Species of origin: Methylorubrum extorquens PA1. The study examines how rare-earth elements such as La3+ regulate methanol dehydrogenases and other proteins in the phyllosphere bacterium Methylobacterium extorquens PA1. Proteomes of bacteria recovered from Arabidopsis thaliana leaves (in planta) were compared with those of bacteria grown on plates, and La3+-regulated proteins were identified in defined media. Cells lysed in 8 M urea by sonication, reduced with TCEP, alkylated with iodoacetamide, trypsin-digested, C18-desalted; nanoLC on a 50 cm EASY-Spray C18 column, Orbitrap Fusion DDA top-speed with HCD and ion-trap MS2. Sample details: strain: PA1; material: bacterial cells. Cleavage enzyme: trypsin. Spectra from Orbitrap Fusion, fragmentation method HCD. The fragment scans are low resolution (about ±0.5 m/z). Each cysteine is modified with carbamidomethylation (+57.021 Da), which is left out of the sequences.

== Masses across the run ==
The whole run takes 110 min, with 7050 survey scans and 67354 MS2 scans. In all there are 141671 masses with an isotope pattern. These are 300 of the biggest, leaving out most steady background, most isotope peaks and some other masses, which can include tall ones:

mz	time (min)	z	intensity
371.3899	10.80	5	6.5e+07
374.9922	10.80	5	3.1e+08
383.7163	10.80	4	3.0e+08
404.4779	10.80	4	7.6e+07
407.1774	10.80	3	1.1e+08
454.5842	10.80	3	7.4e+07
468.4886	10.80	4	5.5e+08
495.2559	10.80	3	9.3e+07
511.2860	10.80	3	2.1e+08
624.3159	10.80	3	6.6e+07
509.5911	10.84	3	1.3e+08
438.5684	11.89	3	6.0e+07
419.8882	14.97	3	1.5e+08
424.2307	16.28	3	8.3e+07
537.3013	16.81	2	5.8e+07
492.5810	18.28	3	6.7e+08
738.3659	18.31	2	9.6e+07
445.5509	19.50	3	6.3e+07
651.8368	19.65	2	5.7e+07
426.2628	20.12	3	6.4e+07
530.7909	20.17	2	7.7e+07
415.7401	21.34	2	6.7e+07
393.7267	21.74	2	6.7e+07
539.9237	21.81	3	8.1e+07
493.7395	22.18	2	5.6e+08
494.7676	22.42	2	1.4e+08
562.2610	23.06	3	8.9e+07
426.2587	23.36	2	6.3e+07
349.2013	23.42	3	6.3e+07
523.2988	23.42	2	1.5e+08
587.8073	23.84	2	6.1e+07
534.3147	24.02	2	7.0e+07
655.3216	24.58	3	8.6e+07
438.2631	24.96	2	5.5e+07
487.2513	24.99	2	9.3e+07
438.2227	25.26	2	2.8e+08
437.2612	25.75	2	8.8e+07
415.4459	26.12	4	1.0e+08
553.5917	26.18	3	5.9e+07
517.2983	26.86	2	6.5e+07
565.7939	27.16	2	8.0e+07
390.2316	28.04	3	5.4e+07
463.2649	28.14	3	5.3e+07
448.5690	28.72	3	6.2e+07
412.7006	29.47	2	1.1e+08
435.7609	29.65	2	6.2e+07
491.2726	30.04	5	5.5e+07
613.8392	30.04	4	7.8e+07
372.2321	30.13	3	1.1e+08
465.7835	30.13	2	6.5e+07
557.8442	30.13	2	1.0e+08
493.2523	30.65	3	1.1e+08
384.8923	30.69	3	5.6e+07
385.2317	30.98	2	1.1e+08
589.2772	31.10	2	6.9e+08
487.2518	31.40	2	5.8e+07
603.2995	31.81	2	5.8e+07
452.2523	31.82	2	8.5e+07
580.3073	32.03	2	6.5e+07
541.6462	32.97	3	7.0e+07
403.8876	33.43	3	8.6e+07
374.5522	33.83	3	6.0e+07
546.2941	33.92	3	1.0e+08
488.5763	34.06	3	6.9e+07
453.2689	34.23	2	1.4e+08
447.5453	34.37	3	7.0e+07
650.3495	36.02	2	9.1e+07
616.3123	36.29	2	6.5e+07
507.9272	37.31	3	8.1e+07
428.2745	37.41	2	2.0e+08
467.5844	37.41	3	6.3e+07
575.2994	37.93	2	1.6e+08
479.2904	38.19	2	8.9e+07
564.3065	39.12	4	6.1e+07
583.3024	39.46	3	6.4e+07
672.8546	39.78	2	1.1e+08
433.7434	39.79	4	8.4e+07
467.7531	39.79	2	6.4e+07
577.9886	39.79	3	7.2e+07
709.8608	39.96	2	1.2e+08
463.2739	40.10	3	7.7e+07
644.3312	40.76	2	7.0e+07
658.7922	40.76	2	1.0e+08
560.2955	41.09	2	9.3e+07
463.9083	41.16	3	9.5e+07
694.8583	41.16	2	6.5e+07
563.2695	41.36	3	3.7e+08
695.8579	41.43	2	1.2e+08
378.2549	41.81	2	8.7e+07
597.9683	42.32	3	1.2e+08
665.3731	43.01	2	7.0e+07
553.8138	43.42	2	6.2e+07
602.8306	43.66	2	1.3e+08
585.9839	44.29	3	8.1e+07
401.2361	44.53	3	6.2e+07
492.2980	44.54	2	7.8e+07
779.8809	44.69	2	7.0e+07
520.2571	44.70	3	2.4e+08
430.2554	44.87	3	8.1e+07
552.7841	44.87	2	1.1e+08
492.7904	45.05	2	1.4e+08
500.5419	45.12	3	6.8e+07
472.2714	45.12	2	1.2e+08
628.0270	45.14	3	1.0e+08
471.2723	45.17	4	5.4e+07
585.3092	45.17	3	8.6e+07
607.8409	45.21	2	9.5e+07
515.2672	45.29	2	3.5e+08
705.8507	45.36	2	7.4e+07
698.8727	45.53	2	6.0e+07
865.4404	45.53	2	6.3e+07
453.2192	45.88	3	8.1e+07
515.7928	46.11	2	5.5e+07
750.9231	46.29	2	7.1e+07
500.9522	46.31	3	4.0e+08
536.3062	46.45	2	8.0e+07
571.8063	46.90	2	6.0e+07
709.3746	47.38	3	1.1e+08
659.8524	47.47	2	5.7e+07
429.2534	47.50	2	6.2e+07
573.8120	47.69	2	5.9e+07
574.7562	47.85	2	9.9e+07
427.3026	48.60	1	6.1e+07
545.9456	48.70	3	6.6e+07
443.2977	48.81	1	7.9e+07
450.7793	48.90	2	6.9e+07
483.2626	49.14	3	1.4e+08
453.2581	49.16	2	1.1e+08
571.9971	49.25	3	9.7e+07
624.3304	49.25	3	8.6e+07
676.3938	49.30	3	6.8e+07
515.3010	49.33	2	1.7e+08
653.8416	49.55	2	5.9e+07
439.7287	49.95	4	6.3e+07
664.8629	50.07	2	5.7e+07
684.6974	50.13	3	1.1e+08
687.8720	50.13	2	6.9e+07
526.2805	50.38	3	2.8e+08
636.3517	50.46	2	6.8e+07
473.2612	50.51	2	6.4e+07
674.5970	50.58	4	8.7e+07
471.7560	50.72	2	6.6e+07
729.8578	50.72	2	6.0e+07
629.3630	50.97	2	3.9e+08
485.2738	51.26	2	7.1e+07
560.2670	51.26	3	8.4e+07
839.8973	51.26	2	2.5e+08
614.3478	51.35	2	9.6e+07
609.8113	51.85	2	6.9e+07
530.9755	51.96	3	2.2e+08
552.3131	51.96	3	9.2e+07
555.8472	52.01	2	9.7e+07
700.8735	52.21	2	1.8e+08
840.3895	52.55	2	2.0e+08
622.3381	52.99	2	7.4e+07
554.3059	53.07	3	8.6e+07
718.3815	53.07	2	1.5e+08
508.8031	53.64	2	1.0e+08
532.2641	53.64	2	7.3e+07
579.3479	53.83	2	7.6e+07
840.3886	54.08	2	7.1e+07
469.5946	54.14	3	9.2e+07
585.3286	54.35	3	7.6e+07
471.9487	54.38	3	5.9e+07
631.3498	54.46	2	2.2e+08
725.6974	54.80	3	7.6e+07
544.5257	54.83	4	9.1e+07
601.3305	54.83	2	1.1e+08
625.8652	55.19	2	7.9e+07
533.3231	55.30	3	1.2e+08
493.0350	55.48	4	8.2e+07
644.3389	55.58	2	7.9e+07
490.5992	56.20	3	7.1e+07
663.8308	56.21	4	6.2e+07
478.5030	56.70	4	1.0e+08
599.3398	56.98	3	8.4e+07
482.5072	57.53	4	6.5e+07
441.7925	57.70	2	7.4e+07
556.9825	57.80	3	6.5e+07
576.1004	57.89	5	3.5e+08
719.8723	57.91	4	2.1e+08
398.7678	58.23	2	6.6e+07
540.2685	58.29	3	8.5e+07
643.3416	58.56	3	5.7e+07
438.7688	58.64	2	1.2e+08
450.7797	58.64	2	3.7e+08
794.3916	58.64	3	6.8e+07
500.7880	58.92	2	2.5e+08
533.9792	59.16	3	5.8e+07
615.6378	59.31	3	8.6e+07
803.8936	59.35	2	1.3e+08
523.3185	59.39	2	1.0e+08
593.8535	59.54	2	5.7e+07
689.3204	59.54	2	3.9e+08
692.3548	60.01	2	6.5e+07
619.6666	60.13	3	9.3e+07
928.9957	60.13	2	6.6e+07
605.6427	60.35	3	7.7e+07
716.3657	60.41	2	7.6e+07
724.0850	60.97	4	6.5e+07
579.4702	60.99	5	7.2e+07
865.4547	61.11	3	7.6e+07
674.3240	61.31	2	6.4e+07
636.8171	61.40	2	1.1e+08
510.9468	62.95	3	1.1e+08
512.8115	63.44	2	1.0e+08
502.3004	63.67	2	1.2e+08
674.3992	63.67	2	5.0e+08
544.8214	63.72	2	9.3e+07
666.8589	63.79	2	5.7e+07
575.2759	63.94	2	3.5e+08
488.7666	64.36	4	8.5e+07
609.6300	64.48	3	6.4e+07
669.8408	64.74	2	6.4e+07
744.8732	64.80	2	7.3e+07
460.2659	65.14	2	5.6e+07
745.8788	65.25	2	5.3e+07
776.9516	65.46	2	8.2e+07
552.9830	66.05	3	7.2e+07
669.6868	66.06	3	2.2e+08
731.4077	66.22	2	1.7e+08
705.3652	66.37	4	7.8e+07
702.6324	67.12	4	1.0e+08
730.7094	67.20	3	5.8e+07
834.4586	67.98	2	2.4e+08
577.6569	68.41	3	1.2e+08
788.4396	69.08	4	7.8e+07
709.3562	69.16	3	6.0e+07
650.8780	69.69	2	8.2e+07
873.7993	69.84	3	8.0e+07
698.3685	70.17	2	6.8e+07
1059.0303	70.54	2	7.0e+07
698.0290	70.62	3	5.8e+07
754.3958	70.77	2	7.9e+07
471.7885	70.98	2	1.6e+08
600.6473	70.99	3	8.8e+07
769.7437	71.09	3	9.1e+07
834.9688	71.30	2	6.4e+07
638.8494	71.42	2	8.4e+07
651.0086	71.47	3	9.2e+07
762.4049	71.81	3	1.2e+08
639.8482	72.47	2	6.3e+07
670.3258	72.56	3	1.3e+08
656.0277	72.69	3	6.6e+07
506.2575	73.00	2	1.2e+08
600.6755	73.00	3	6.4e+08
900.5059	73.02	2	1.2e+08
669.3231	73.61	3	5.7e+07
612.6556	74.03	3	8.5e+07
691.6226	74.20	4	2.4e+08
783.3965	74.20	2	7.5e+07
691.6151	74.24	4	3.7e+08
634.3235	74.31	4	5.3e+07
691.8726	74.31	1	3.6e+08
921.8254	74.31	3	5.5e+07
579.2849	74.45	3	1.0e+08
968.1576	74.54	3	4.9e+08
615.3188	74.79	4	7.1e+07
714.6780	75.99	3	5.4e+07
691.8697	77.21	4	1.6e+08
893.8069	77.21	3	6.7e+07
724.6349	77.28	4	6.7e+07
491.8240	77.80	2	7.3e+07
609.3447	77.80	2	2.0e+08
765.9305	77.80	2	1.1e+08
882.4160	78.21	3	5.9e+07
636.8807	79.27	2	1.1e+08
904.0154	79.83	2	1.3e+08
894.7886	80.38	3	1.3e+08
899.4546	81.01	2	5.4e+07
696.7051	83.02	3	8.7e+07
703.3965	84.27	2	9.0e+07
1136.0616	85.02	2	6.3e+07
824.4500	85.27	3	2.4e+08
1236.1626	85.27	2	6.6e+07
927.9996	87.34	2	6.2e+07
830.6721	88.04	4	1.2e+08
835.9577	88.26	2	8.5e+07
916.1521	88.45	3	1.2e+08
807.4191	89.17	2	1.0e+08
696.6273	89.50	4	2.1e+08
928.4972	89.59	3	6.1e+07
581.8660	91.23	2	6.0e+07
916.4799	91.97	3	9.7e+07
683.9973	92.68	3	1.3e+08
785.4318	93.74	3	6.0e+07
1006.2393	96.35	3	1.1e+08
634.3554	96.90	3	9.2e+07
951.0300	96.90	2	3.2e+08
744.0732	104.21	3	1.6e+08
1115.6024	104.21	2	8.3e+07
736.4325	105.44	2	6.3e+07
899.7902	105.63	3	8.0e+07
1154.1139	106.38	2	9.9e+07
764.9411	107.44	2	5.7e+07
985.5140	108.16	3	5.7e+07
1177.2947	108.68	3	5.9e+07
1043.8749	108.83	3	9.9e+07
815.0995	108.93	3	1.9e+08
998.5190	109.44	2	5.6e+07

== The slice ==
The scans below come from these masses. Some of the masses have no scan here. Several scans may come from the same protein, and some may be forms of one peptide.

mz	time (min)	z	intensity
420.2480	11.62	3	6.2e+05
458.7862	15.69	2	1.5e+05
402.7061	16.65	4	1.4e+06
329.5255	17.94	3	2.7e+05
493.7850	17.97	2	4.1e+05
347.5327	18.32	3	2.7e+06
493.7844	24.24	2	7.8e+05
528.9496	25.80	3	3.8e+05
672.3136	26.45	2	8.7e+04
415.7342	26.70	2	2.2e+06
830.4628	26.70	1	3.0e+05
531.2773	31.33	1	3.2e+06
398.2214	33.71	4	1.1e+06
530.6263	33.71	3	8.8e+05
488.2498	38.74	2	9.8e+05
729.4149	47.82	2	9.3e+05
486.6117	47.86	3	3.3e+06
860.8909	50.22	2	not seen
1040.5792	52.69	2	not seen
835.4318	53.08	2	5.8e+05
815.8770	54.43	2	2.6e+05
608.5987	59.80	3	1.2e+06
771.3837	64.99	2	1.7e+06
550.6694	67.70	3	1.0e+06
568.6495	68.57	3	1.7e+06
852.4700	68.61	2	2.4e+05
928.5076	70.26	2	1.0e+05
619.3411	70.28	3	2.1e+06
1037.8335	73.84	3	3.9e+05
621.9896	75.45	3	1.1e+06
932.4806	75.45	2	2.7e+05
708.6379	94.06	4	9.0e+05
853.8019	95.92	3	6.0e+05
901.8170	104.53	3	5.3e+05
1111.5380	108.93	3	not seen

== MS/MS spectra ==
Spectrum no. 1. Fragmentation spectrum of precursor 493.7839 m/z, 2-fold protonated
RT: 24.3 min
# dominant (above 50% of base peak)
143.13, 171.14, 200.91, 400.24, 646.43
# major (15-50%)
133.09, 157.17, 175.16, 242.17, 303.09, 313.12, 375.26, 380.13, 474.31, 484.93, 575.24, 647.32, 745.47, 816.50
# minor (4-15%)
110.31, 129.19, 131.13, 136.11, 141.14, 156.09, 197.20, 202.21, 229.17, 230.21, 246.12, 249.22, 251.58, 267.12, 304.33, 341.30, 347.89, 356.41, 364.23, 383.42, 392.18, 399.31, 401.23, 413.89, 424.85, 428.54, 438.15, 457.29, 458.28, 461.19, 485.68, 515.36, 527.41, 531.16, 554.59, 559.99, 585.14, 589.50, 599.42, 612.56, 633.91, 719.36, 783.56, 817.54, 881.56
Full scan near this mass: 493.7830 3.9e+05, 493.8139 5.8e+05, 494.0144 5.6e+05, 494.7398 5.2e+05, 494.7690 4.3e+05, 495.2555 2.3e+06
Leading candidate: AVAVATPTTR [0.99]
Protein: RNA polymerase sigma factor RpoD (rpoD, A0A2N9AYB8, Methylorubrum extorquens)
Ions assigned: a2 at 143.13, y1-H2O at 157.17, b2 at 171.14, y1 at 175.16, b3 at 242.17, b4 at 341.30, y4-NH3 at 457.29, y9++ at 458.28, y4 at 474.31, prec-H2O++ at 484.93, y5 at 575.24, y6 at 646.43, y6 isotope at 647.32, y7 at 745.47, y8 at 816.50, y8 isotope at 817.54

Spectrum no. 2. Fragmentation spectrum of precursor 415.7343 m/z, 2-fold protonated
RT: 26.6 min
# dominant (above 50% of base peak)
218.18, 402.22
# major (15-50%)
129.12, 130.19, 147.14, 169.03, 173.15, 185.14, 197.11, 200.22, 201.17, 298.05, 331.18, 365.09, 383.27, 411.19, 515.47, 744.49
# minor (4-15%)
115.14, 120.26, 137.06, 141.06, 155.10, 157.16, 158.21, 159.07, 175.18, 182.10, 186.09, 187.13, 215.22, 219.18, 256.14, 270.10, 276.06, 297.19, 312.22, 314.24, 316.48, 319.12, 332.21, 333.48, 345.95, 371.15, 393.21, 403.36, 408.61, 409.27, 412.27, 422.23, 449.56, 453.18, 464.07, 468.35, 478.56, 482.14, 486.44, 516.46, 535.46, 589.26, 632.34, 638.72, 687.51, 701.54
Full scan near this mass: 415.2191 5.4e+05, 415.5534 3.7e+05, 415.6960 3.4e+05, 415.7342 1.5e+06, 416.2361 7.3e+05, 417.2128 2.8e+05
Leading candidate: EGEIAIAK [0.99]
Protein: RNA polymerase sigma factor RpoD (rpoD, A0A2N9AYB8, Methylorubrum extorquens)
Ions assigned: y1-H2O at 129.12, y1 at 147.14, a2 at 159.07, b2-H2O at 169.03, b2 at 187.13, y2-H2O at 200.22, y2 at 218.18, b3-H2O at 298.05, y3 at 331.18, y4 at 402.22, y4 isotope at 403.36, b4-H2O at 411.19, b4-H2O isotope at 412.27, b5-H2O at 482.14, y5 at 515.47, y5 isotope at 516.46, y7 at 701.54

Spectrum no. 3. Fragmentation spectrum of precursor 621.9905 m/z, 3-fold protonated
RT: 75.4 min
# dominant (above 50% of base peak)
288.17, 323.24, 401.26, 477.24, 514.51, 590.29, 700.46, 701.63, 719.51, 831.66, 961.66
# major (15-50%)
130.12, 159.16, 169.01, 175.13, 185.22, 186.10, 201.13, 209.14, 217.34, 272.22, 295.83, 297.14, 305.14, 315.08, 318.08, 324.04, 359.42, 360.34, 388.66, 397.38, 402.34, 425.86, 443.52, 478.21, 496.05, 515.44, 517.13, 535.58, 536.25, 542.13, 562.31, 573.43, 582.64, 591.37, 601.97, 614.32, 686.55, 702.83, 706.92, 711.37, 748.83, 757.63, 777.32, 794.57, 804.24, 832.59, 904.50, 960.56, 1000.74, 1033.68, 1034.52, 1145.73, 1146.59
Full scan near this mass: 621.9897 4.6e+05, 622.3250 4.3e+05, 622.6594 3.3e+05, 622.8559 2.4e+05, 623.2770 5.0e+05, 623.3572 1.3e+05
Leading candidate: HANPGLEGQEMWLILR [0.99]
Protein: GTPase Obg (obg, A9VYM4, Methylorubrum extorquens)
Ions assigned: imm W at 159.16, y1 at 175.13, b2 at 209.14, y2 at 288.17, b6++ at 295.83, b3-H2O at 305.14, b3 at 323.24, b8++ at 388.66, y3 at 401.26, b5 at 477.24, y4 at 514.51, y4 isotope at 515.44, b10++ at 517.13, y9++ at 573.43, b11++ at 582.64, b6 at 590.29, b6 isotope at 591.37, y5 at 700.46, b7 at 719.51, y6 at 831.66, y6 isotope at 832.59, b9 at 904.50, y7 at 960.56, b10 at 1033.68, y9 at 1145.73, b11-H2O at 1146.59

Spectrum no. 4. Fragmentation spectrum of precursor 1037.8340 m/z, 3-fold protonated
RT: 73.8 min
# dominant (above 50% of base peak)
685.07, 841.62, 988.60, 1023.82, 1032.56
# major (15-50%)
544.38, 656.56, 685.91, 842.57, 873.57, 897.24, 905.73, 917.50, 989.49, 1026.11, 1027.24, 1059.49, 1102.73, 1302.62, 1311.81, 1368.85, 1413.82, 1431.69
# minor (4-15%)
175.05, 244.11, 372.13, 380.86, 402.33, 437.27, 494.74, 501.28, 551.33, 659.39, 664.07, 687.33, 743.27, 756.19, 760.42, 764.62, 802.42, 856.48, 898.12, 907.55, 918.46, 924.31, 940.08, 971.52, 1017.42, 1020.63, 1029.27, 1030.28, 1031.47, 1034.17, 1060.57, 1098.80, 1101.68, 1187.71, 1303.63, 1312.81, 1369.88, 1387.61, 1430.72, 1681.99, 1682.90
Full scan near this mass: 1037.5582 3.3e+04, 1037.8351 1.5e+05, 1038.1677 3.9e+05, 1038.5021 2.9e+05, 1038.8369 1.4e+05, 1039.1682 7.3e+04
Leading candidate: (carb)-ATERDDADAAQDQPTDGPLLDLTDAAVKR [0.55]
Protein: RNA polymerase sigma factor RpoD (rpoD, A0A2N9AYB8, Methylorubrum extorquens), if the peptide is right
Ions assigned: y1 at 175.05, y7++ at 380.86, y3 at 402.33, y8++ at 437.27, b9++ or y9++ at 494.74, b4 at 501.28, y5 at 544.38, y10++ at 551.33, y12++ at 656.56, y6 at 659.39, y13++ or y19+++ at 685.07, y7 at 760.42, b14++ at 764.62, b7 at 802.42, y16++ at 841.62, y8-NH3 at 856.48, y8 at 873.57, y17++ at 905.73, b8 at 917.50, y9-NH3 at 971.52, y9 at 988.60, y9 isotope at 989.49, y19++ at 1027.24, b10 at 1059.49, b10 isotope at 1060.57, y10 at 1101.68, b12 at 1302.62, b12 isotope at 1303.63, y12 at 1311.81, y12 isotope at 1312.81, y13 at 1368.85, y13 isotope at 1369.88, b13 at 1430.72, y16 at 1681.99, y16 isotope at 1682.90

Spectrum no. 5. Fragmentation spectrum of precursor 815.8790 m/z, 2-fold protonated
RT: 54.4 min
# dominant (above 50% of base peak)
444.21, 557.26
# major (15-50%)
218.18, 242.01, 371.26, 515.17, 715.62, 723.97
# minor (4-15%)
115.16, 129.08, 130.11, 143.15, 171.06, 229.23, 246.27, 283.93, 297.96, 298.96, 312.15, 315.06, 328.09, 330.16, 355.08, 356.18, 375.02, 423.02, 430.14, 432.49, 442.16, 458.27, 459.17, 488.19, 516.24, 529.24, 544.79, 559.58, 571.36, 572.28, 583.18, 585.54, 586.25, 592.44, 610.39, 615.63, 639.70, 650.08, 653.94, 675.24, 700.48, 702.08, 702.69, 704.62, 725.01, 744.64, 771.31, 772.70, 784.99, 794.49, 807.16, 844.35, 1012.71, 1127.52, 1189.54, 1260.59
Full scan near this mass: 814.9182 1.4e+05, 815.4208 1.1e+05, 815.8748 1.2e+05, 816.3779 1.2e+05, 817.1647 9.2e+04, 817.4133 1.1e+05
Leading candidate: (carb)-VVEAEESEEAAPEAK [0.90]
Protein: RNA polymerase sigma factor RpoD (rpoD, A0A2N9AYB8, Methylorubrum extorquens)
Ions assigned: a1 at 115.16, y1-H2O at 129.08, b1 at 143.15, y2 at 218.18, b2 at 242.01, y3-NH3 at 330.16, b3 at 371.26, b4 at 442.16, y4 at 444.21, y5 at 515.17, y5 isotope at 516.24, b5 at 571.36, y6 at 586.25, b6 at 700.48, prec-H2O++ at 807.16, y8 at 844.35, y11 at 1189.54, y12 at 1260.59

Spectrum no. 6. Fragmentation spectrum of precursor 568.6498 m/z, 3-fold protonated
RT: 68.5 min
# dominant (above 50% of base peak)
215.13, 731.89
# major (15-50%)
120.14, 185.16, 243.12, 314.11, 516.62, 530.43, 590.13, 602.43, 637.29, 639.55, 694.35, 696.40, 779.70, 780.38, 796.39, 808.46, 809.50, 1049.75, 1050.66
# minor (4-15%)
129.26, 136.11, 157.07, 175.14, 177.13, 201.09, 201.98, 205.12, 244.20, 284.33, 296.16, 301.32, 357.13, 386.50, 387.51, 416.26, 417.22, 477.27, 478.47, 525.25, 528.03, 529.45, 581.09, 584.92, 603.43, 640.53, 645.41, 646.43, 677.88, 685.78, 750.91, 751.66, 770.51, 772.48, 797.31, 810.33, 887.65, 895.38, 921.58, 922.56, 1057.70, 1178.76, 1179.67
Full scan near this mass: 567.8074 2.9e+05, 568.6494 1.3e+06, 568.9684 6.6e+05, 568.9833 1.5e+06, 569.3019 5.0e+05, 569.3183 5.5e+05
Leading candidate: IEALVEQLYDINKR [0.99]
Protein: RNA polymerase sigma factor RpoD (rpoD, A0A2N9AYB8, Methylorubrum extorquens)
Ions assigned: imm Y at 136.11, y1-H2O at 157.07, y1 at 175.14, a2 at 215.13, b2 at 243.12, b3-H2O at 296.16, b3 at 314.11, y8++ or y13-H2O+++ at 525.25, y4 or b9++ at 530.43, y9++ at 590.13, b6-H2O at 637.29, y10++ at 639.55, y5 at 645.41, y12++ at 731.89, y13++ at 796.39, y6 at 808.46, y6 isotope at 809.50, y7 at 921.58, y8 at 1049.75, y9 at 1178.76

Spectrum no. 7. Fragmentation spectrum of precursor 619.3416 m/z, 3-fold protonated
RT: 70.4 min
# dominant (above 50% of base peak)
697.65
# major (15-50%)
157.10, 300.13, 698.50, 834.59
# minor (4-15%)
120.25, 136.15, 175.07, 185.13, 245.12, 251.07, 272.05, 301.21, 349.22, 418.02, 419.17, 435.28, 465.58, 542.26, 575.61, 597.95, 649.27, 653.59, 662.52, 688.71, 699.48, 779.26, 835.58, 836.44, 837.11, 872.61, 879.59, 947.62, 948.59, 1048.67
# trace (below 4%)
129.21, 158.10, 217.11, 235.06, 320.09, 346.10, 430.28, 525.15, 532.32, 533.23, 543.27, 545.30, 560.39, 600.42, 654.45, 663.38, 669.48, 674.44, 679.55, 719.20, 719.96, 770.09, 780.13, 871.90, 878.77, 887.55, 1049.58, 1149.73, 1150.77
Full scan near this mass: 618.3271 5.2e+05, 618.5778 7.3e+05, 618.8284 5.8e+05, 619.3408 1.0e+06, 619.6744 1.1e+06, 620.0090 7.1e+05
Leading candidate: IADYPFTTLHPGLGVVR [0.99]
Protein: GTPase Obg (obg, A9VYM4, Methylorubrum extorquens)
Ions assigned: imm F at 120.25, imm Y at 136.15, a2 or y1-H2O at 157.10, y1 at 175.07, b2 at 185.13, b3 at 300.13, y8++ at 418.02, y4 at 430.28, b5-H2O at 542.26, b5 at 560.39, y11++ at 575.61, y6 at 600.42, y13++ or y7 at 697.65, y14++ at 779.26, y8 at 834.59, y8 isotope at 835.58, y9 at 947.62, y10 at 1048.67, y10 isotope at 1049.58, y11 at 1149.73, y11 isotope at 1150.77

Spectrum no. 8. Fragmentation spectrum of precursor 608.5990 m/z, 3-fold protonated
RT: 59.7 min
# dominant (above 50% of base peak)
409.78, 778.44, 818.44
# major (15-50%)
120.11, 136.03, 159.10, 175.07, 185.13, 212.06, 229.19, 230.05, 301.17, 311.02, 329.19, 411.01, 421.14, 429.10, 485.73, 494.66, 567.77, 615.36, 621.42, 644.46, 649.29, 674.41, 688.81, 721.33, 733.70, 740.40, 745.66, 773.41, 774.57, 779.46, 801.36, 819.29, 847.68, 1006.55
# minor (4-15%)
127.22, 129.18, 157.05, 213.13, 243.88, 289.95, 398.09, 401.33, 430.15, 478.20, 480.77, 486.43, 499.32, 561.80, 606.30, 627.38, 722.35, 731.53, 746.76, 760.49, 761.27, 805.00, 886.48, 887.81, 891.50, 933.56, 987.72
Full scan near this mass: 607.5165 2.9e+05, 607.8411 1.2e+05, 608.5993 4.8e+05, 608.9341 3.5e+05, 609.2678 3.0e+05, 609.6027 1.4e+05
Leading candidate: HYQGYELDPNWMDR [0.99]
Protein: RNA polymerase sigma factor RpoD (rpoD, A0A2N9AYB8, Methylorubrum extorquens)
Ions assigned: imm Y at 136.03, imm W at 159.10, y1 at 175.07, b4++ at 243.88, b2 at 301.17, y6++ at 409.78, y3 at 421.14, b3 at 429.10, b5 at 649.29, y5 at 721.33, y5 isotope at 722.35, b6 at 778.44, b6 isotope at 779.46, y6-NH3 at 801.36, y6 at 818.44, y6 isotope at 819.29, b7 at 891.50, y7 at 933.56, b8 at 1006.55

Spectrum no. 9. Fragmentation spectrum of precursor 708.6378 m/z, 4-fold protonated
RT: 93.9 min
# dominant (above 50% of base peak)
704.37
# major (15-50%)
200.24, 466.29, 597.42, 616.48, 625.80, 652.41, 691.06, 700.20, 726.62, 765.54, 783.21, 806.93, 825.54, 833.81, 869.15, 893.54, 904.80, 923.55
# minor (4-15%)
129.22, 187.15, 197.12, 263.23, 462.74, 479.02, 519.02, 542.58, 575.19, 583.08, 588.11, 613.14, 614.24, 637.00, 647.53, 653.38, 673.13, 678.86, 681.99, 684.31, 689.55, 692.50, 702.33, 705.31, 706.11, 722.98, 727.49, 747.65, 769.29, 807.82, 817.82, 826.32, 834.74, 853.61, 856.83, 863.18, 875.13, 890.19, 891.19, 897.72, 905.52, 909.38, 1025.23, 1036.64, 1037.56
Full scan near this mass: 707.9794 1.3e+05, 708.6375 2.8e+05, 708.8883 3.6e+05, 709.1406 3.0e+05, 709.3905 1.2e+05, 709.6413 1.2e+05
Leading candidate: QVADLREQILTLASETGLQIGEYRK [0.99]
Protein: RNA polymerase sigma factor RpoD (rpoD, A0A2N9AYB8, Methylorubrum extorquens)
Ions assigned: y1-H2O at 129.22, a2 at 200.24, y3 at 466.29, y10++ at 583.08, y11++ at 647.53, y5 at 652.41, b12-H2O++ or y12-H2O++ at 681.99, y12++ or b12++ at 691.06, prec-H2O++++ at 704.37, y13++ or b13++ at 726.62, y6 at 765.54, y14++ at 783.21, y21+++ at 806.93, y15++ at 833.81, y23+++ at 869.15, y16++ at 890.19, y7 at 893.54, b8-NH3 at 923.55, b9-NH3 at 1036.64

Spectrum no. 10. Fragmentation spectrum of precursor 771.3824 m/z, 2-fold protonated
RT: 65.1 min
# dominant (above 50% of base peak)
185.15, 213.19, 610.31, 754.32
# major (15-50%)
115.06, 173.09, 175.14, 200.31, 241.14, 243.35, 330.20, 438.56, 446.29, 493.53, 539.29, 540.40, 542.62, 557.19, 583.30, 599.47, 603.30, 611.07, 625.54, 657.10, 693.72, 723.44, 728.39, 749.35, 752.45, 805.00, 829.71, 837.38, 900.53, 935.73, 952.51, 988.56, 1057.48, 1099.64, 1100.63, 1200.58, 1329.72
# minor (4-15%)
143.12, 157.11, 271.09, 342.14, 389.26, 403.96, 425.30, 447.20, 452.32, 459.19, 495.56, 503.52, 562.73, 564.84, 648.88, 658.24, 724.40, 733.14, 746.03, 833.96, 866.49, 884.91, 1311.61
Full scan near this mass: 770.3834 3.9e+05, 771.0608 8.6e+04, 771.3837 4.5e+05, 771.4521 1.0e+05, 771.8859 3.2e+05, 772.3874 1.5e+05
Leading candidate: VLETFDNIASNYR [0.99]
Protein: RNA polymerase sigma factor RpoD (rpoD, A0A2N9AYB8, Methylorubrum extorquens)
Ions assigned: y1-H2O at 157.11, y1 at 175.14, a2 at 185.15, b2 at 213.19, b3 at 342.14, b4-H2O at 425.30, y3 at 452.32, y4 at 539.29, y5 at 610.31, y6 at 723.44, y6 isotope at 724.40, y7 at 837.38, y8 at 952.51, y9 at 1099.64, y9 isotope at 1100.63, y10 at 1200.58, y11-H2O at 1311.61, y11 at 1329.72

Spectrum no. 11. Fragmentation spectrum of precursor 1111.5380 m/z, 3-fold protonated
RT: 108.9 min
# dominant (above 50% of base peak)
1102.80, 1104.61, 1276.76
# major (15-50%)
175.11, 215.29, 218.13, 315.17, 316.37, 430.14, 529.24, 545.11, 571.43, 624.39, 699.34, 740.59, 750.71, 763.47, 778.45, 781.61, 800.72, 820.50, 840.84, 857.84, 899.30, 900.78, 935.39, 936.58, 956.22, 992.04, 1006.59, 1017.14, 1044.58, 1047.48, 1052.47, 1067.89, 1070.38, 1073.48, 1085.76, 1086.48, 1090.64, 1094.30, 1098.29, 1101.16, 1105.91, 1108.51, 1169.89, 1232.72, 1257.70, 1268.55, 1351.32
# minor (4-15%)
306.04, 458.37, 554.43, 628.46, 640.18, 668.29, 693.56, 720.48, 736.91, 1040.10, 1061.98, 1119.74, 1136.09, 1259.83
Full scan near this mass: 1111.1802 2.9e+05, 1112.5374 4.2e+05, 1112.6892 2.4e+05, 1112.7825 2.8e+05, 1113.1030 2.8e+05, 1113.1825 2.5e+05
Leading candidate: GDDAVLQVPAGTQVFAEDGETLIADMTEVGQR [0.90]
Protein: GTPase Obg (obg, A9VYM4, Methylorubrum extorquens)
Ions assigned: y1 at 175.11, b5 at 458.37, b7 at 699.34, y7 at 820.50, y8 at 935.39, y8 isotope at 936.58, y9 at 1006.59, prec-H2O+++ at 1105.91, y10 at 1119.74, y11 at 1232.72, y24++ at 1268.55

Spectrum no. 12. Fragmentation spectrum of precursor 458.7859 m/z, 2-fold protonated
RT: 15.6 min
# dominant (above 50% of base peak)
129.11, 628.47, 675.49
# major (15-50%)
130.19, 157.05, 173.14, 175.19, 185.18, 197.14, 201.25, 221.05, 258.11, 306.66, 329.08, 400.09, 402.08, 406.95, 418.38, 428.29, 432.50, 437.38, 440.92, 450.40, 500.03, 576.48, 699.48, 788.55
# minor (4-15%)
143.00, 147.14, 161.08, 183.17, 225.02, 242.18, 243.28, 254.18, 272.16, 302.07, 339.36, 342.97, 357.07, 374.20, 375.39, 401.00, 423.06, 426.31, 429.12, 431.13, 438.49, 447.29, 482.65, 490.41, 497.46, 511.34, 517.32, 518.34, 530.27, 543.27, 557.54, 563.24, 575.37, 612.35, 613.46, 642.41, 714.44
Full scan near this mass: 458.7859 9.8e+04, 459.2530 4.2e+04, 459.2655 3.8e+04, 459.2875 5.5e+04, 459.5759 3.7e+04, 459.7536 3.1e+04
Leading candidate: KIVAMVQK [0.99]
Protein: RNA polymerase sigma factor RpoD (rpoD, A0A2N9AYB8, Methylorubrum extorquens)
Ions assigned: y1-H2O at 129.11, y1 at 147.14, b2 at 242.18, y3 at 374.20, b5 at 543.27, y5 at 576.48, b6 at 642.41, y6 at 675.49, y7 at 788.55

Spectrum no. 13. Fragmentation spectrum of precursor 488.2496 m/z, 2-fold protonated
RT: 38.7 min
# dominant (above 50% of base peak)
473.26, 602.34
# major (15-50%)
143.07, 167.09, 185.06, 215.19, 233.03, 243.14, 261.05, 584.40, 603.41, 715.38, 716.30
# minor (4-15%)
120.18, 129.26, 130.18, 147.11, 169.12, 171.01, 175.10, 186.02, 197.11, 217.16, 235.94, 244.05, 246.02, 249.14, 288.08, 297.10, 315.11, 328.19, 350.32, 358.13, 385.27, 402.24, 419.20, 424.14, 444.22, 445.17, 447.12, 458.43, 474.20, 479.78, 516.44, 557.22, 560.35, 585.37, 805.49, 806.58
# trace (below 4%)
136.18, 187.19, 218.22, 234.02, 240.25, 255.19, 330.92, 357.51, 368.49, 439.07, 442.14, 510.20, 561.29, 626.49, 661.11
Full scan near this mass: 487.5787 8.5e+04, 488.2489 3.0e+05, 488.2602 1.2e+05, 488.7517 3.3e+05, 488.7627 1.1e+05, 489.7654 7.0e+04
Leading candidate: EMIEANLR [0.99]
Protein: RNA polymerase sigma factor RpoD (rpoD, A0A2N9AYB8, Methylorubrum extorquens)
Ions assigned: y1 at 175.10, a2 at 233.03, b2-H2O at 243.14, b2 at 261.05, y2 at 288.08, y3-NH3 at 385.27, y3 at 402.24, y4 at 473.26, y4 isotope at 474.20, y5-H2O at 584.40, y5-H2O isotope at 585.37, y5 at 602.34, y5 isotope at 603.41, y6 at 715.38, y6 isotope at 716.30

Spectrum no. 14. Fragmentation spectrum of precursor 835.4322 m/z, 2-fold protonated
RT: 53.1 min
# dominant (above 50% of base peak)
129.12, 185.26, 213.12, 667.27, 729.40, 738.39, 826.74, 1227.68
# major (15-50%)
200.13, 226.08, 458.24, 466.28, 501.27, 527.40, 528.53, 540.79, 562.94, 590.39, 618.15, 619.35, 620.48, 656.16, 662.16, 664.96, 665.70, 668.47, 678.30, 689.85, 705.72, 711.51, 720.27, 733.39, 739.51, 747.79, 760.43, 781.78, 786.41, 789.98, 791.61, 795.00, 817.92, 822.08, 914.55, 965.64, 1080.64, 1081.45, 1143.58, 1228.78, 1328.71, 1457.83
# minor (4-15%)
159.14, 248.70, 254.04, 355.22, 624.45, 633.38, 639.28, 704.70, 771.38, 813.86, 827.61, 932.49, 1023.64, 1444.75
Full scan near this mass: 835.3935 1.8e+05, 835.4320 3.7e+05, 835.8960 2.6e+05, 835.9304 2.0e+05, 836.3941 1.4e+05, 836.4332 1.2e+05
Relative to scan 10, the neutral mass is about 128.10 Da heavier. Shared peaks include that scan's b2. Shifted by that mass: scan 10's y4 to 667.27 (y5 here), y5 to 738.39 (y6 here), y7 to 965.64 (y8 here), y8 to 1080.64 (y9 here), y9 to 1227.68 (y10 here).
Leading candidate: VLETFDNIASNYRK [0.99]
Protein: RNA polymerase sigma factor RpoD (rpoD, A0A2N9AYB8, Methylorubrum extorquens)
Ions assigned: y1-H2O at 129.12, a2 at 185.26, b2 at 213.12, y3 at 466.28, y9++ at 540.79, b5 at 590.39, y11++ at 664.96, y5 at 667.27, y12++ at 729.40, y6 at 738.39, y6 isotope at 739.51, prec-H2O++ at 826.74, b8-H2O at 914.55, b8 at 932.49, y8 at 965.64, y9 at 1080.64, y9 isotope at 1081.45, y10 at 1227.68, y10 isotope at 1228.78, y11 at 1328.71, y12 at 1457.83

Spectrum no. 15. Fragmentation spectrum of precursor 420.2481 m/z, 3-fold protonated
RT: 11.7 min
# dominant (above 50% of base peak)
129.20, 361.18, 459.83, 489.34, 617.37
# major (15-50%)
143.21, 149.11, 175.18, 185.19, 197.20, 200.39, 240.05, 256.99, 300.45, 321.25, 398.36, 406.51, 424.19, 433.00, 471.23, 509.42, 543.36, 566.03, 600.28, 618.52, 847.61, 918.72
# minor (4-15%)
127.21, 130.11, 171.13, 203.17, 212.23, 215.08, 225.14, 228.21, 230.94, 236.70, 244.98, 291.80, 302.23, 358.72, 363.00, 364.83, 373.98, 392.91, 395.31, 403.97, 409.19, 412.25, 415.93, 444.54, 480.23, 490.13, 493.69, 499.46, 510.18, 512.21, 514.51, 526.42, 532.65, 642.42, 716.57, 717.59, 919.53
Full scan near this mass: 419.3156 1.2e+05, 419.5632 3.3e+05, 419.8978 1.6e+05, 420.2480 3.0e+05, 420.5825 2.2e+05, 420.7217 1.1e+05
Relative to scan 12, this peptide measures about 342.17 Da heavier. The peaks in common include scan 12's b5 and b6. Shifted by that mass: scan 12's y1 to 489.34 (y4 here), y5 to 918.72 (y8 here).
Leading candidate: KIVAMVQKGER [0.99]
Protein: RNA polymerase sigma factor RpoD (rpoD, A0A2N9AYB8, Methylorubrum extorquens)
Ions assigned: y1 at 175.18, y6++ at 358.72, y3 at 361.18, b4-NH3 at 395.31, b4 at 412.25, y7++ at 424.19, y8++ at 459.83, y4 at 489.34, y9++ at 509.42, b5 at 543.36, y10++ at 566.03, y5 at 617.37, y5 isotope at 618.52, b6 at 642.42, y7 at 847.61, y8 at 918.72, y8 isotope at 919.53

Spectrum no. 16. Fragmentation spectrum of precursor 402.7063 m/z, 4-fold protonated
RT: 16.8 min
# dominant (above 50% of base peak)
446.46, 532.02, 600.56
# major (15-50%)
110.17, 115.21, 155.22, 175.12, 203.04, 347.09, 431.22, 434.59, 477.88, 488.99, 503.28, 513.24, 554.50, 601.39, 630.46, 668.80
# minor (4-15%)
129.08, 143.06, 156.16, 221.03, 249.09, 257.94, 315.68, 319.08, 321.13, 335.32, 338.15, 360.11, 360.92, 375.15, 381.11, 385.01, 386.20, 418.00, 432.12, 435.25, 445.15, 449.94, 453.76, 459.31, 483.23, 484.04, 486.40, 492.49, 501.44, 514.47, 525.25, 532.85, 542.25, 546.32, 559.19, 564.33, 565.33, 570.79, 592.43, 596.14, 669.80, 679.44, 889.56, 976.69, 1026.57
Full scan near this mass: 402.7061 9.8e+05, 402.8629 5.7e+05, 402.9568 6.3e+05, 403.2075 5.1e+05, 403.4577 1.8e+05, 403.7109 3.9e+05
Leading candidate: AAEHHGVARDEFLR [0.99]
Protein: RNA polymerase sigma factor RpoD (rpoD, A0A2N9AYB8, Methylorubrum extorquens)
Ions assigned: imm H at 110.17, a2 at 115.21, b2 at 143.06, y1 at 175.12, a4 at 381.11, y3 at 435.25, y11+++ at 446.46, y7++ at 453.76, y8++ at 503.28, y13+++ at 513.24, y9++ at 532.02, b5 or y4-H2O at 546.32, y4 at 564.33, y10++ at 600.56, y11++ at 668.80, y5 at 679.44

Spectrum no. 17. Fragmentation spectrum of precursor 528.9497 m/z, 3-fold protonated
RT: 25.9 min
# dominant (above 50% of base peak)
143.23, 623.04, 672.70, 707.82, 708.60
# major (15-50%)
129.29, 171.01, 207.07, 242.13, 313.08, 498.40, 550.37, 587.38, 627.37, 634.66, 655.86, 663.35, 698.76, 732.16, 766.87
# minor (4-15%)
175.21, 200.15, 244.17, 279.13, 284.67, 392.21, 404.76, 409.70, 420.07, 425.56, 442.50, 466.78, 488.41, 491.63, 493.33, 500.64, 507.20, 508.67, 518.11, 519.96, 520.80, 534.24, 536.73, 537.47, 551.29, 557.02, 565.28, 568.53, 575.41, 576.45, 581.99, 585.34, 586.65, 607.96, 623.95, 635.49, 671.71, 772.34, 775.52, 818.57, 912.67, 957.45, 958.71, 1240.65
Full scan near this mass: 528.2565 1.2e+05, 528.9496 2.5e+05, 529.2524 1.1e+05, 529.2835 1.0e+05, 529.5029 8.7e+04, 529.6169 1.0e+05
Compared with scan 1, this peptide measures about 598.27 Da heavier. Shared peaks include that scan's b2, b3 and y1.
Leading candidate: AVAVATPTTREPTDR [0.99]
Protein: RNA polymerase sigma factor RpoD (rpoD, A0A2N9AYB8, Methylorubrum extorquens)
Ions assigned: a2 at 143.23, b2 at 171.01, y1 at 175.21, b3 at 242.13, y8++ or y4 at 488.41, y9++ at 536.73, y10++ at 587.38, y11++ at 623.04, y12++ at 672.70, y13++ at 707.82

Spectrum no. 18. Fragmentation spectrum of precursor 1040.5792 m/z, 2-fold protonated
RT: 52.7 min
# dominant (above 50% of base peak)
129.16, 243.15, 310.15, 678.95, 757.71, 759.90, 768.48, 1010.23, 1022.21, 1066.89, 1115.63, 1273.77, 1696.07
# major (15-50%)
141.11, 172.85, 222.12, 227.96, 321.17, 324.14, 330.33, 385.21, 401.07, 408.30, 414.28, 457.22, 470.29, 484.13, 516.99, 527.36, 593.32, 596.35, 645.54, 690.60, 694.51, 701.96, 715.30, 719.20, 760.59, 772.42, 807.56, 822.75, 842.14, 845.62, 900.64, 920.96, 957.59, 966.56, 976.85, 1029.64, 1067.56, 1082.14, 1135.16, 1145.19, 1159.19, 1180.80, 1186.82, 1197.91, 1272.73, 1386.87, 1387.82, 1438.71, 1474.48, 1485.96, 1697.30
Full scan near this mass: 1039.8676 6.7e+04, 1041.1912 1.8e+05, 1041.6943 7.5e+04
Leading candidate: AAGGKPLVLSAASGQGVQEALR [0.90]
Protein: GTPase Obg (obg, A9VYM4, Methylorubrum extorquens)
Ions assigned: b5 at 385.21, y4-H2O at 470.29, b8 at 694.51, y6 at 715.30, y7 at 772.42, b9 at 807.56, y8 at 900.64, y9 at 957.59, y11 at 1115.63, b14 at 1180.80, y12 at 1186.82, y13 at 1273.77, y14 at 1386.87, y15 at 1485.96, y17 at 1696.07

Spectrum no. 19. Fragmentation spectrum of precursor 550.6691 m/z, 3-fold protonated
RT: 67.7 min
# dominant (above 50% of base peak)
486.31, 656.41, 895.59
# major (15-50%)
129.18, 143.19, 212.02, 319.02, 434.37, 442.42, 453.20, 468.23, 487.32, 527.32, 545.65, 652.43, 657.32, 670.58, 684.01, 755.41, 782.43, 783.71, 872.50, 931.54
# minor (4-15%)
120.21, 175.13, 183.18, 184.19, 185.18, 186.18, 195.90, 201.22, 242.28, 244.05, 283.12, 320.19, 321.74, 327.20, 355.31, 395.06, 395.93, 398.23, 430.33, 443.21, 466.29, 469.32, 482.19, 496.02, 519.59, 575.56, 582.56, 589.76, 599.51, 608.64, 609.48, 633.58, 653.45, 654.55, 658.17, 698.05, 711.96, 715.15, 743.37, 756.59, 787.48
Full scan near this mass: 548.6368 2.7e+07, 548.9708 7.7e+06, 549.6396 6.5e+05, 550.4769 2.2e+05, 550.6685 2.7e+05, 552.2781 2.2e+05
Leading candidate: LKLIADAGLVGLPNAGK [0.99]
Protein: GTPase Obg (obg, A9VYM4, Methylorubrum extorquens)
Ions assigned: y1-H2O at 129.18, b2 at 242.28, b3 at 355.31, b4 or y5-H2O at 468.23, y5 at 486.31, y5 isotope at 487.32, y6 at 599.51, b6 at 654.55, y7 at 656.41, y7 isotope at 657.32, y8 at 755.41, y8 isotope at 756.59, b8 at 782.43, b9 at 895.59

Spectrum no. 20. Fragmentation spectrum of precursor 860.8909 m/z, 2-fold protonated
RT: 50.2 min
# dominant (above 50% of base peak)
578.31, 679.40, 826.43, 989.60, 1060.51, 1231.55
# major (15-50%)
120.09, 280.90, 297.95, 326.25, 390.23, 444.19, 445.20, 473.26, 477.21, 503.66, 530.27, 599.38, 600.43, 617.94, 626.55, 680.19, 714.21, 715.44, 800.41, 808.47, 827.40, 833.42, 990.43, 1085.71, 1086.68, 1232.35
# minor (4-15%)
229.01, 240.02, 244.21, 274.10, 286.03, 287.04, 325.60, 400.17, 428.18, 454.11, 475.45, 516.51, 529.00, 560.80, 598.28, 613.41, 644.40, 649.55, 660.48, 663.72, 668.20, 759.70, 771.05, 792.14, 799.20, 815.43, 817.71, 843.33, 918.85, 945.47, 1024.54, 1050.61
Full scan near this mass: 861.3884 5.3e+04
Leading candidate: GGNGGFGNAYFTTSTNR [0.99]
Protein: GTPase Obg (obg, A9VYM4, Methylorubrum extorquens)
Ions assigned: imm F at 120.09, b3 at 229.01, b4 at 286.03, y3 at 390.23, b6-NH3 at 473.26, y4 at 477.21, b7-NH3 at 530.27, y5 at 578.31, y6 at 679.40, b9-H2O at 714.21, y7 at 826.43, y7 isotope at 827.40, y8 at 989.60, y8 isotope at 990.43, b11-H2O at 1024.54, y9 at 1060.51, y11 at 1231.55, y11 isotope at 1232.35

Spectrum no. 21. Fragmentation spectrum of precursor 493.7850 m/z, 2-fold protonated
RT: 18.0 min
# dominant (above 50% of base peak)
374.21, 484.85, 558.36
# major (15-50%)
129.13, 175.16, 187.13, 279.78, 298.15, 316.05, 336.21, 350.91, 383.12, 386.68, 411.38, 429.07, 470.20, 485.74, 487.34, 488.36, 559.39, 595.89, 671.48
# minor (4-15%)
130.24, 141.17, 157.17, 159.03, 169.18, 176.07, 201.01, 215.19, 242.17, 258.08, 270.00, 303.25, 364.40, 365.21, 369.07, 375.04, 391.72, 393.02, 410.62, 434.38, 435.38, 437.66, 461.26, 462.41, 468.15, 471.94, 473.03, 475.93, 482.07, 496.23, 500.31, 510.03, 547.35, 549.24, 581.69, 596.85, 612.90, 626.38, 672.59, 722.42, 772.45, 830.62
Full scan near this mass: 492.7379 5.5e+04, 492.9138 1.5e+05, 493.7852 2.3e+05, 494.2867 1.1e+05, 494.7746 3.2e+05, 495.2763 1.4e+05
Relative to scan 2, the neutral mass is about 156.10 Da heavier. The peaks in common include scan 2's b2. Shifted by that mass: that scan's y1 to 303.25 (y2 here), y2 to 374.21 (y3 here), y3 to 487.34 (y4 here), y4 to 558.36 (y5 here), y5 to 671.48 (y6 here).
Leading candidate: EGEIAIAKR [0.99]
Protein: RNA polymerase sigma factor RpoD (rpoD, A0A2N9AYB8, Methylorubrum extorquens)
Ions assigned: y1-H2O at 157.17, a2 at 159.03, y1 at 175.16, b2 at 187.13, y5++ at 279.78, b3-H2O at 298.15, y2 at 303.25, b3 at 316.05, y6++ at 336.21, y3 at 374.21, y3 isotope at 375.04, b4 or y8++ at 429.07, prec-H2O++ at 484.85, y4 at 487.34, y4 isotope at 488.36, b5 at 500.31, y5 at 558.36, y5 isotope at 559.39, y6 at 671.48, y6 isotope at 672.59

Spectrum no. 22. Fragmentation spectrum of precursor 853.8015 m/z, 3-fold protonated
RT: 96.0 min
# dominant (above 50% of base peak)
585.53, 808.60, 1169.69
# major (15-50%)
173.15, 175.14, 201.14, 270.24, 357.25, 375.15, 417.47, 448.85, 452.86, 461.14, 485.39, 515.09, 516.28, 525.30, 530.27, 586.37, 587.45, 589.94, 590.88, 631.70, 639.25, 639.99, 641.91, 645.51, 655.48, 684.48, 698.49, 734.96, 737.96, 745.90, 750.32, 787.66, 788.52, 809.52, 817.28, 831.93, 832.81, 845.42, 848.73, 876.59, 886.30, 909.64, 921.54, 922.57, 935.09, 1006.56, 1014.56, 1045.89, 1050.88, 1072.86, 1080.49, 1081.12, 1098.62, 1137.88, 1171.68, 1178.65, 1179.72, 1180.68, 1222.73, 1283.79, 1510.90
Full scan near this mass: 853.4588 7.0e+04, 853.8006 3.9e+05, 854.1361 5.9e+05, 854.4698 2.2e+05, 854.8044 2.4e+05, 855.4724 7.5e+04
Relative to scan 6, this peptide measures about 855.46 Da heavier. Shared peaks include scan 6's y1, y5, y6, y7, y9 and y9++. Shifted by that mass: scan 6's b2 to 1098.62 (b10 here), b3 to 1169.69 (b11 here).
Leading candidate: SLSLNANRIEALVEQLYDINKR [0.99]
Protein: RNA polymerase sigma factor RpoD (rpoD, A0A2N9AYB8, Methylorubrum extorquens)
Ions assigned: a2 at 173.15, y1 at 175.14, b2 at 201.14, b3-H2O at 270.24, y3 at 417.47, b9++ at 485.39, b5 at 515.09, y8++ or y13-H2O+++ at 525.30, y4 at 530.27, b11++ at 585.53, y9++ at 589.94, b12++ at 641.91, y5 at 645.51, y6 at 808.60, y6 isotope at 809.52, b16++ at 876.59, y7 at 921.54, b18-H2O++ at 1006.56, y18++ at 1080.49, b10 at 1098.62, b11 at 1169.69, y9 at 1178.65, y9 isotope at 1179.72, b14 at 1510.90

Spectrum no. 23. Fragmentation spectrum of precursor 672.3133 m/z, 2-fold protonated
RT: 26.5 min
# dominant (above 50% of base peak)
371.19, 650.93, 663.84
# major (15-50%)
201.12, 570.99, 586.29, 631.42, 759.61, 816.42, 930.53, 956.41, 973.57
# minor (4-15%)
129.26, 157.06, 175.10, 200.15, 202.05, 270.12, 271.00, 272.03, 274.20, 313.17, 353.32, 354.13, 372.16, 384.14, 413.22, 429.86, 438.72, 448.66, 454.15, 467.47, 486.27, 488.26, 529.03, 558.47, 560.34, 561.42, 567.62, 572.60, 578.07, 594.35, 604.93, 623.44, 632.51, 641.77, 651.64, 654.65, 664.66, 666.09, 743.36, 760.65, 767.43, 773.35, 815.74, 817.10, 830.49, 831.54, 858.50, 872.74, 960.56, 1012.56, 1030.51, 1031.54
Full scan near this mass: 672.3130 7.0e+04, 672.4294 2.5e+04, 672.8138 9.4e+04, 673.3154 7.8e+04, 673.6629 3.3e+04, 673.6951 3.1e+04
Leading candidate: (carb)-EPTDRTDDPVR [0.80]
Protein: RNA polymerase sigma factor RpoD (rpoD, A0A2N9AYB8, Methylorubrum extorquens), if the peptide is right
Ions assigned: y1-H2O at 157.06, y1 at 175.10, b2 at 270.12, y2 at 274.20, b3 or y3 at 371.19, y7++ or b7++ at 429.86, b4 or y4 at 486.27, y10++ at 586.29, b6 at 743.36, y7 at 858.50, b8-NH3 at 956.41, y8 at 973.57

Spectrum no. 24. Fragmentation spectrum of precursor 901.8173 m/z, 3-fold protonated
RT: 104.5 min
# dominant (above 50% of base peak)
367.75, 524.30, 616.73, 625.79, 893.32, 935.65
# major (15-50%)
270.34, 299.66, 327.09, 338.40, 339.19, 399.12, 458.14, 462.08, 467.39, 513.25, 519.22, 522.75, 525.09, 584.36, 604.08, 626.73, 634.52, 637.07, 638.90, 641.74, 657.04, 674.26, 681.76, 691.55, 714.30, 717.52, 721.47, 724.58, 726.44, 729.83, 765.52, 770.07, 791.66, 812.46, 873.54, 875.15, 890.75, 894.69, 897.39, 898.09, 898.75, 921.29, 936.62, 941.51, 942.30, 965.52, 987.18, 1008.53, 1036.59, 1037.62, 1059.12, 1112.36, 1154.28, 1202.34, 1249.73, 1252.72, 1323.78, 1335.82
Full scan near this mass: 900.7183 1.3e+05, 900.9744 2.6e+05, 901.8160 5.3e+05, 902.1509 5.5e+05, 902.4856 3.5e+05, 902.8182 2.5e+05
Relative to scan 9, this peptide measures about 128.09 Da lighter. Moved by the same mass: scan 9's y3 to 338.40 (y2 here), y5 to 524.30 (y4 here), y7 to 765.52 (y6 here).
Leading candidate: QVADLREQILTLASETGLQIGEYR [0.99]
Protein: RNA polymerase sigma factor RpoD (rpoD, A0A2N9AYB8, Methylorubrum extorquens)
Ions assigned: y2 at 338.40, y3 at 467.39, y4 at 524.30, b11++ at 634.52, b13-H2O++ at 717.52, b13++ at 726.44, y6 at 765.52, b7 at 812.46, y8 at 935.65, y8 isotope at 936.62, y9 at 1036.59, y9 isotope at 1037.62, b11-H2O at 1249.73, y11 at 1252.72, y12 at 1323.78

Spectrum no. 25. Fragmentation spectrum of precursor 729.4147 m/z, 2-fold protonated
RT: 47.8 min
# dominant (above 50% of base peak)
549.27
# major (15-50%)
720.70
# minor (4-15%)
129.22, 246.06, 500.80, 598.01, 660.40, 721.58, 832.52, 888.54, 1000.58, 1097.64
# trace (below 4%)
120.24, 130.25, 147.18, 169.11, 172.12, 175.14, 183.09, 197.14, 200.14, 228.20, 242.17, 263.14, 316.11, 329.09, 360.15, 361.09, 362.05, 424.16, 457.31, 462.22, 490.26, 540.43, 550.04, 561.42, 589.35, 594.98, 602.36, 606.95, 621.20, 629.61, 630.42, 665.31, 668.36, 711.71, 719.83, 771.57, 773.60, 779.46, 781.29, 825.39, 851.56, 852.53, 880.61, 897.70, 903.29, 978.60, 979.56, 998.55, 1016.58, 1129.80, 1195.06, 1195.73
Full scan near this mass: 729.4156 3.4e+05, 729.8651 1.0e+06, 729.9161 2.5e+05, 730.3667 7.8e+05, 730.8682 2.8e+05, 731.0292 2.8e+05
Leading candidate: QAELKDIVVTDVK [0.99]
Protein: RNA polymerase sigma factor RpoD (rpoD, A0A2N9AYB8, Methylorubrum extorquens)
Ions assigned: y1-H2O at 129.22, y1 at 147.18, y2 at 246.06, b3 at 329.09, y4 at 462.22, b10++ at 549.27, y5 at 561.42, y6 at 660.40, b6-NH3 at 668.36, prec-H2O++ at 720.70, b8-NH3 at 880.61, y8 at 888.54, y9 at 1016.58, b10 at 1097.64, b11-NH3 at 1195.73

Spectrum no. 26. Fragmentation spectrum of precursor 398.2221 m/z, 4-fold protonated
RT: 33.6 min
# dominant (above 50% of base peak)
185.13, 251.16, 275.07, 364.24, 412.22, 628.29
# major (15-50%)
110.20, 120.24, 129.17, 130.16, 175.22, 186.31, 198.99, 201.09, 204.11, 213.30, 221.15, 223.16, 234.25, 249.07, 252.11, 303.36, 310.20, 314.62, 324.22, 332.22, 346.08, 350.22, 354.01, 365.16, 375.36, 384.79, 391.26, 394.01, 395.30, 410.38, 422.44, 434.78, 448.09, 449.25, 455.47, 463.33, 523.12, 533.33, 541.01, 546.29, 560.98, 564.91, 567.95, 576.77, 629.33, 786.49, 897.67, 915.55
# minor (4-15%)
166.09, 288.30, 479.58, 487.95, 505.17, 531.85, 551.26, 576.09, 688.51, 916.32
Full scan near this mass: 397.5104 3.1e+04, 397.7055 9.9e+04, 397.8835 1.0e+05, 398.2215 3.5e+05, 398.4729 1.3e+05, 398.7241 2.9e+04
Leading candidate: VLLHLVEGTSEHAGK [0.99]
Protein: GTPase Obg (obg, A9VYM4, Methylorubrum extorquens)
Ions assigned: imm H at 110.20, y1-H2O at 129.17, a2 at 185.13, y2 at 204.11, b2 at 213.30, y3 at 275.07, y4 at 412.22, b8-H2O++ or y12+++ at 422.44, b4 at 463.33, y5 at 541.01, y6 at 628.29, y8 or b7-H2O at 786.49, y9 at 915.55

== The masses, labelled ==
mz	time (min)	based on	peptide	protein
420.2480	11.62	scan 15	KIVAMVQKGER	rpoD
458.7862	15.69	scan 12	KIVAMVQK	rpoD
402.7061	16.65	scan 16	AAEHHGVARDEFLR	rpoD
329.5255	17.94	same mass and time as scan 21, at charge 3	EGEIAIAKR	rpoD
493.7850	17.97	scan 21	EGEIAIAKR	rpoD
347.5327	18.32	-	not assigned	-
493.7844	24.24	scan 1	AVAVATPTTR	rpoD
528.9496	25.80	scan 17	AVAVATPTTREPTDR	rpoD
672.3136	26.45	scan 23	(carb)-EPTDRTDDPVR (uncertain)	rpoD, if the peptide is right
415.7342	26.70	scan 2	EGEIAIAK	rpoD
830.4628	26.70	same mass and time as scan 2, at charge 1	EGEIAIAK	rpoD
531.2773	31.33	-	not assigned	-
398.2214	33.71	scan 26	VLLHLVEGTSEHAGK	obg
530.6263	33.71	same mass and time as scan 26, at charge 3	VLLHLVEGTSEHAGK	obg
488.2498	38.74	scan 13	EMIEANLR	rpoD
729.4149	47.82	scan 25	QAELKDIVVTDVK	rpoD
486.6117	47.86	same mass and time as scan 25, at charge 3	QAELKDIVVTDVK	rpoD
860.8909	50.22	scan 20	GGNGGFGNAYFTTSTNR	obg
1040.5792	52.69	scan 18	AAGGKPLVLSAASGQGVQEALR	obg
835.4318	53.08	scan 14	VLETFDNIASNYRK	rpoD
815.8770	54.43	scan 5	(carb)-VVEAEESEEAAPEAK	rpoD
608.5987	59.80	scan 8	HYQGYELDPNWMDR	rpoD
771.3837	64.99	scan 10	VLETFDNIASNYR	rpoD
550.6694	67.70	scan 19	LKLIADAGLVGLPNAGK	obg
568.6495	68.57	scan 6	IEALVEQLYDINKR	rpoD
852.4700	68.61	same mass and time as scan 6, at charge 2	IEALVEQLYDINKR	rpoD
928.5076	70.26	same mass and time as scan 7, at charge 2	IADYPFTTLHPGLGVVR	obg
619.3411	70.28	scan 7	IADYPFTTLHPGLGVVR	obg
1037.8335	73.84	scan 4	(carb)-ATERDDADAAQDQPTDGPLLDLTDAAVKR (uncertain)	rpoD, if the peptide is right
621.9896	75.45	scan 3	HANPGLEGQEMWLILR	obg
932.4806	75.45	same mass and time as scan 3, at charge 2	HANPGLEGQEMWLILR	obg
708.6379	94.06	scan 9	QVADLREQILTLASETGLQIGEYRK	rpoD
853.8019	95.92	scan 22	SLSLNANRIEALVEQLYDINKR	rpoD
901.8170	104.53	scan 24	QVADLREQILTLASETGLQIGEYR	rpoD
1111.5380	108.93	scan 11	GDDAVLQVPAGTQVFAEDGETLIADMTEVGQR	obg

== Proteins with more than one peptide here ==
- Scans 1, 2, 5, 6, 8, 9, 10, 12, 13, 14, 15, 16, 17, 21, 22, 24 and 25: 17 peptides of RNA polymerase sigma factor RpoD (rpoD, A0A2N9AYB8, Methylorubrum extorquens). These scans cover residues 77-91, 116-130, 151-159, 259-272, 298-332, 343-370, 389-423 and 431-438 of its 666 residues. Scans 4 and 23 may belong here too.
- Scans 3, 7, 11, 18, 19, 20 and 26: 7 peptides of GTPase Obg (obg, A9VYM4, Methylorubrum extorquens). These scans cover residues 83-114, 120-136, 140-172, 186-202, 239-253 and 299-320 of its 344 residues.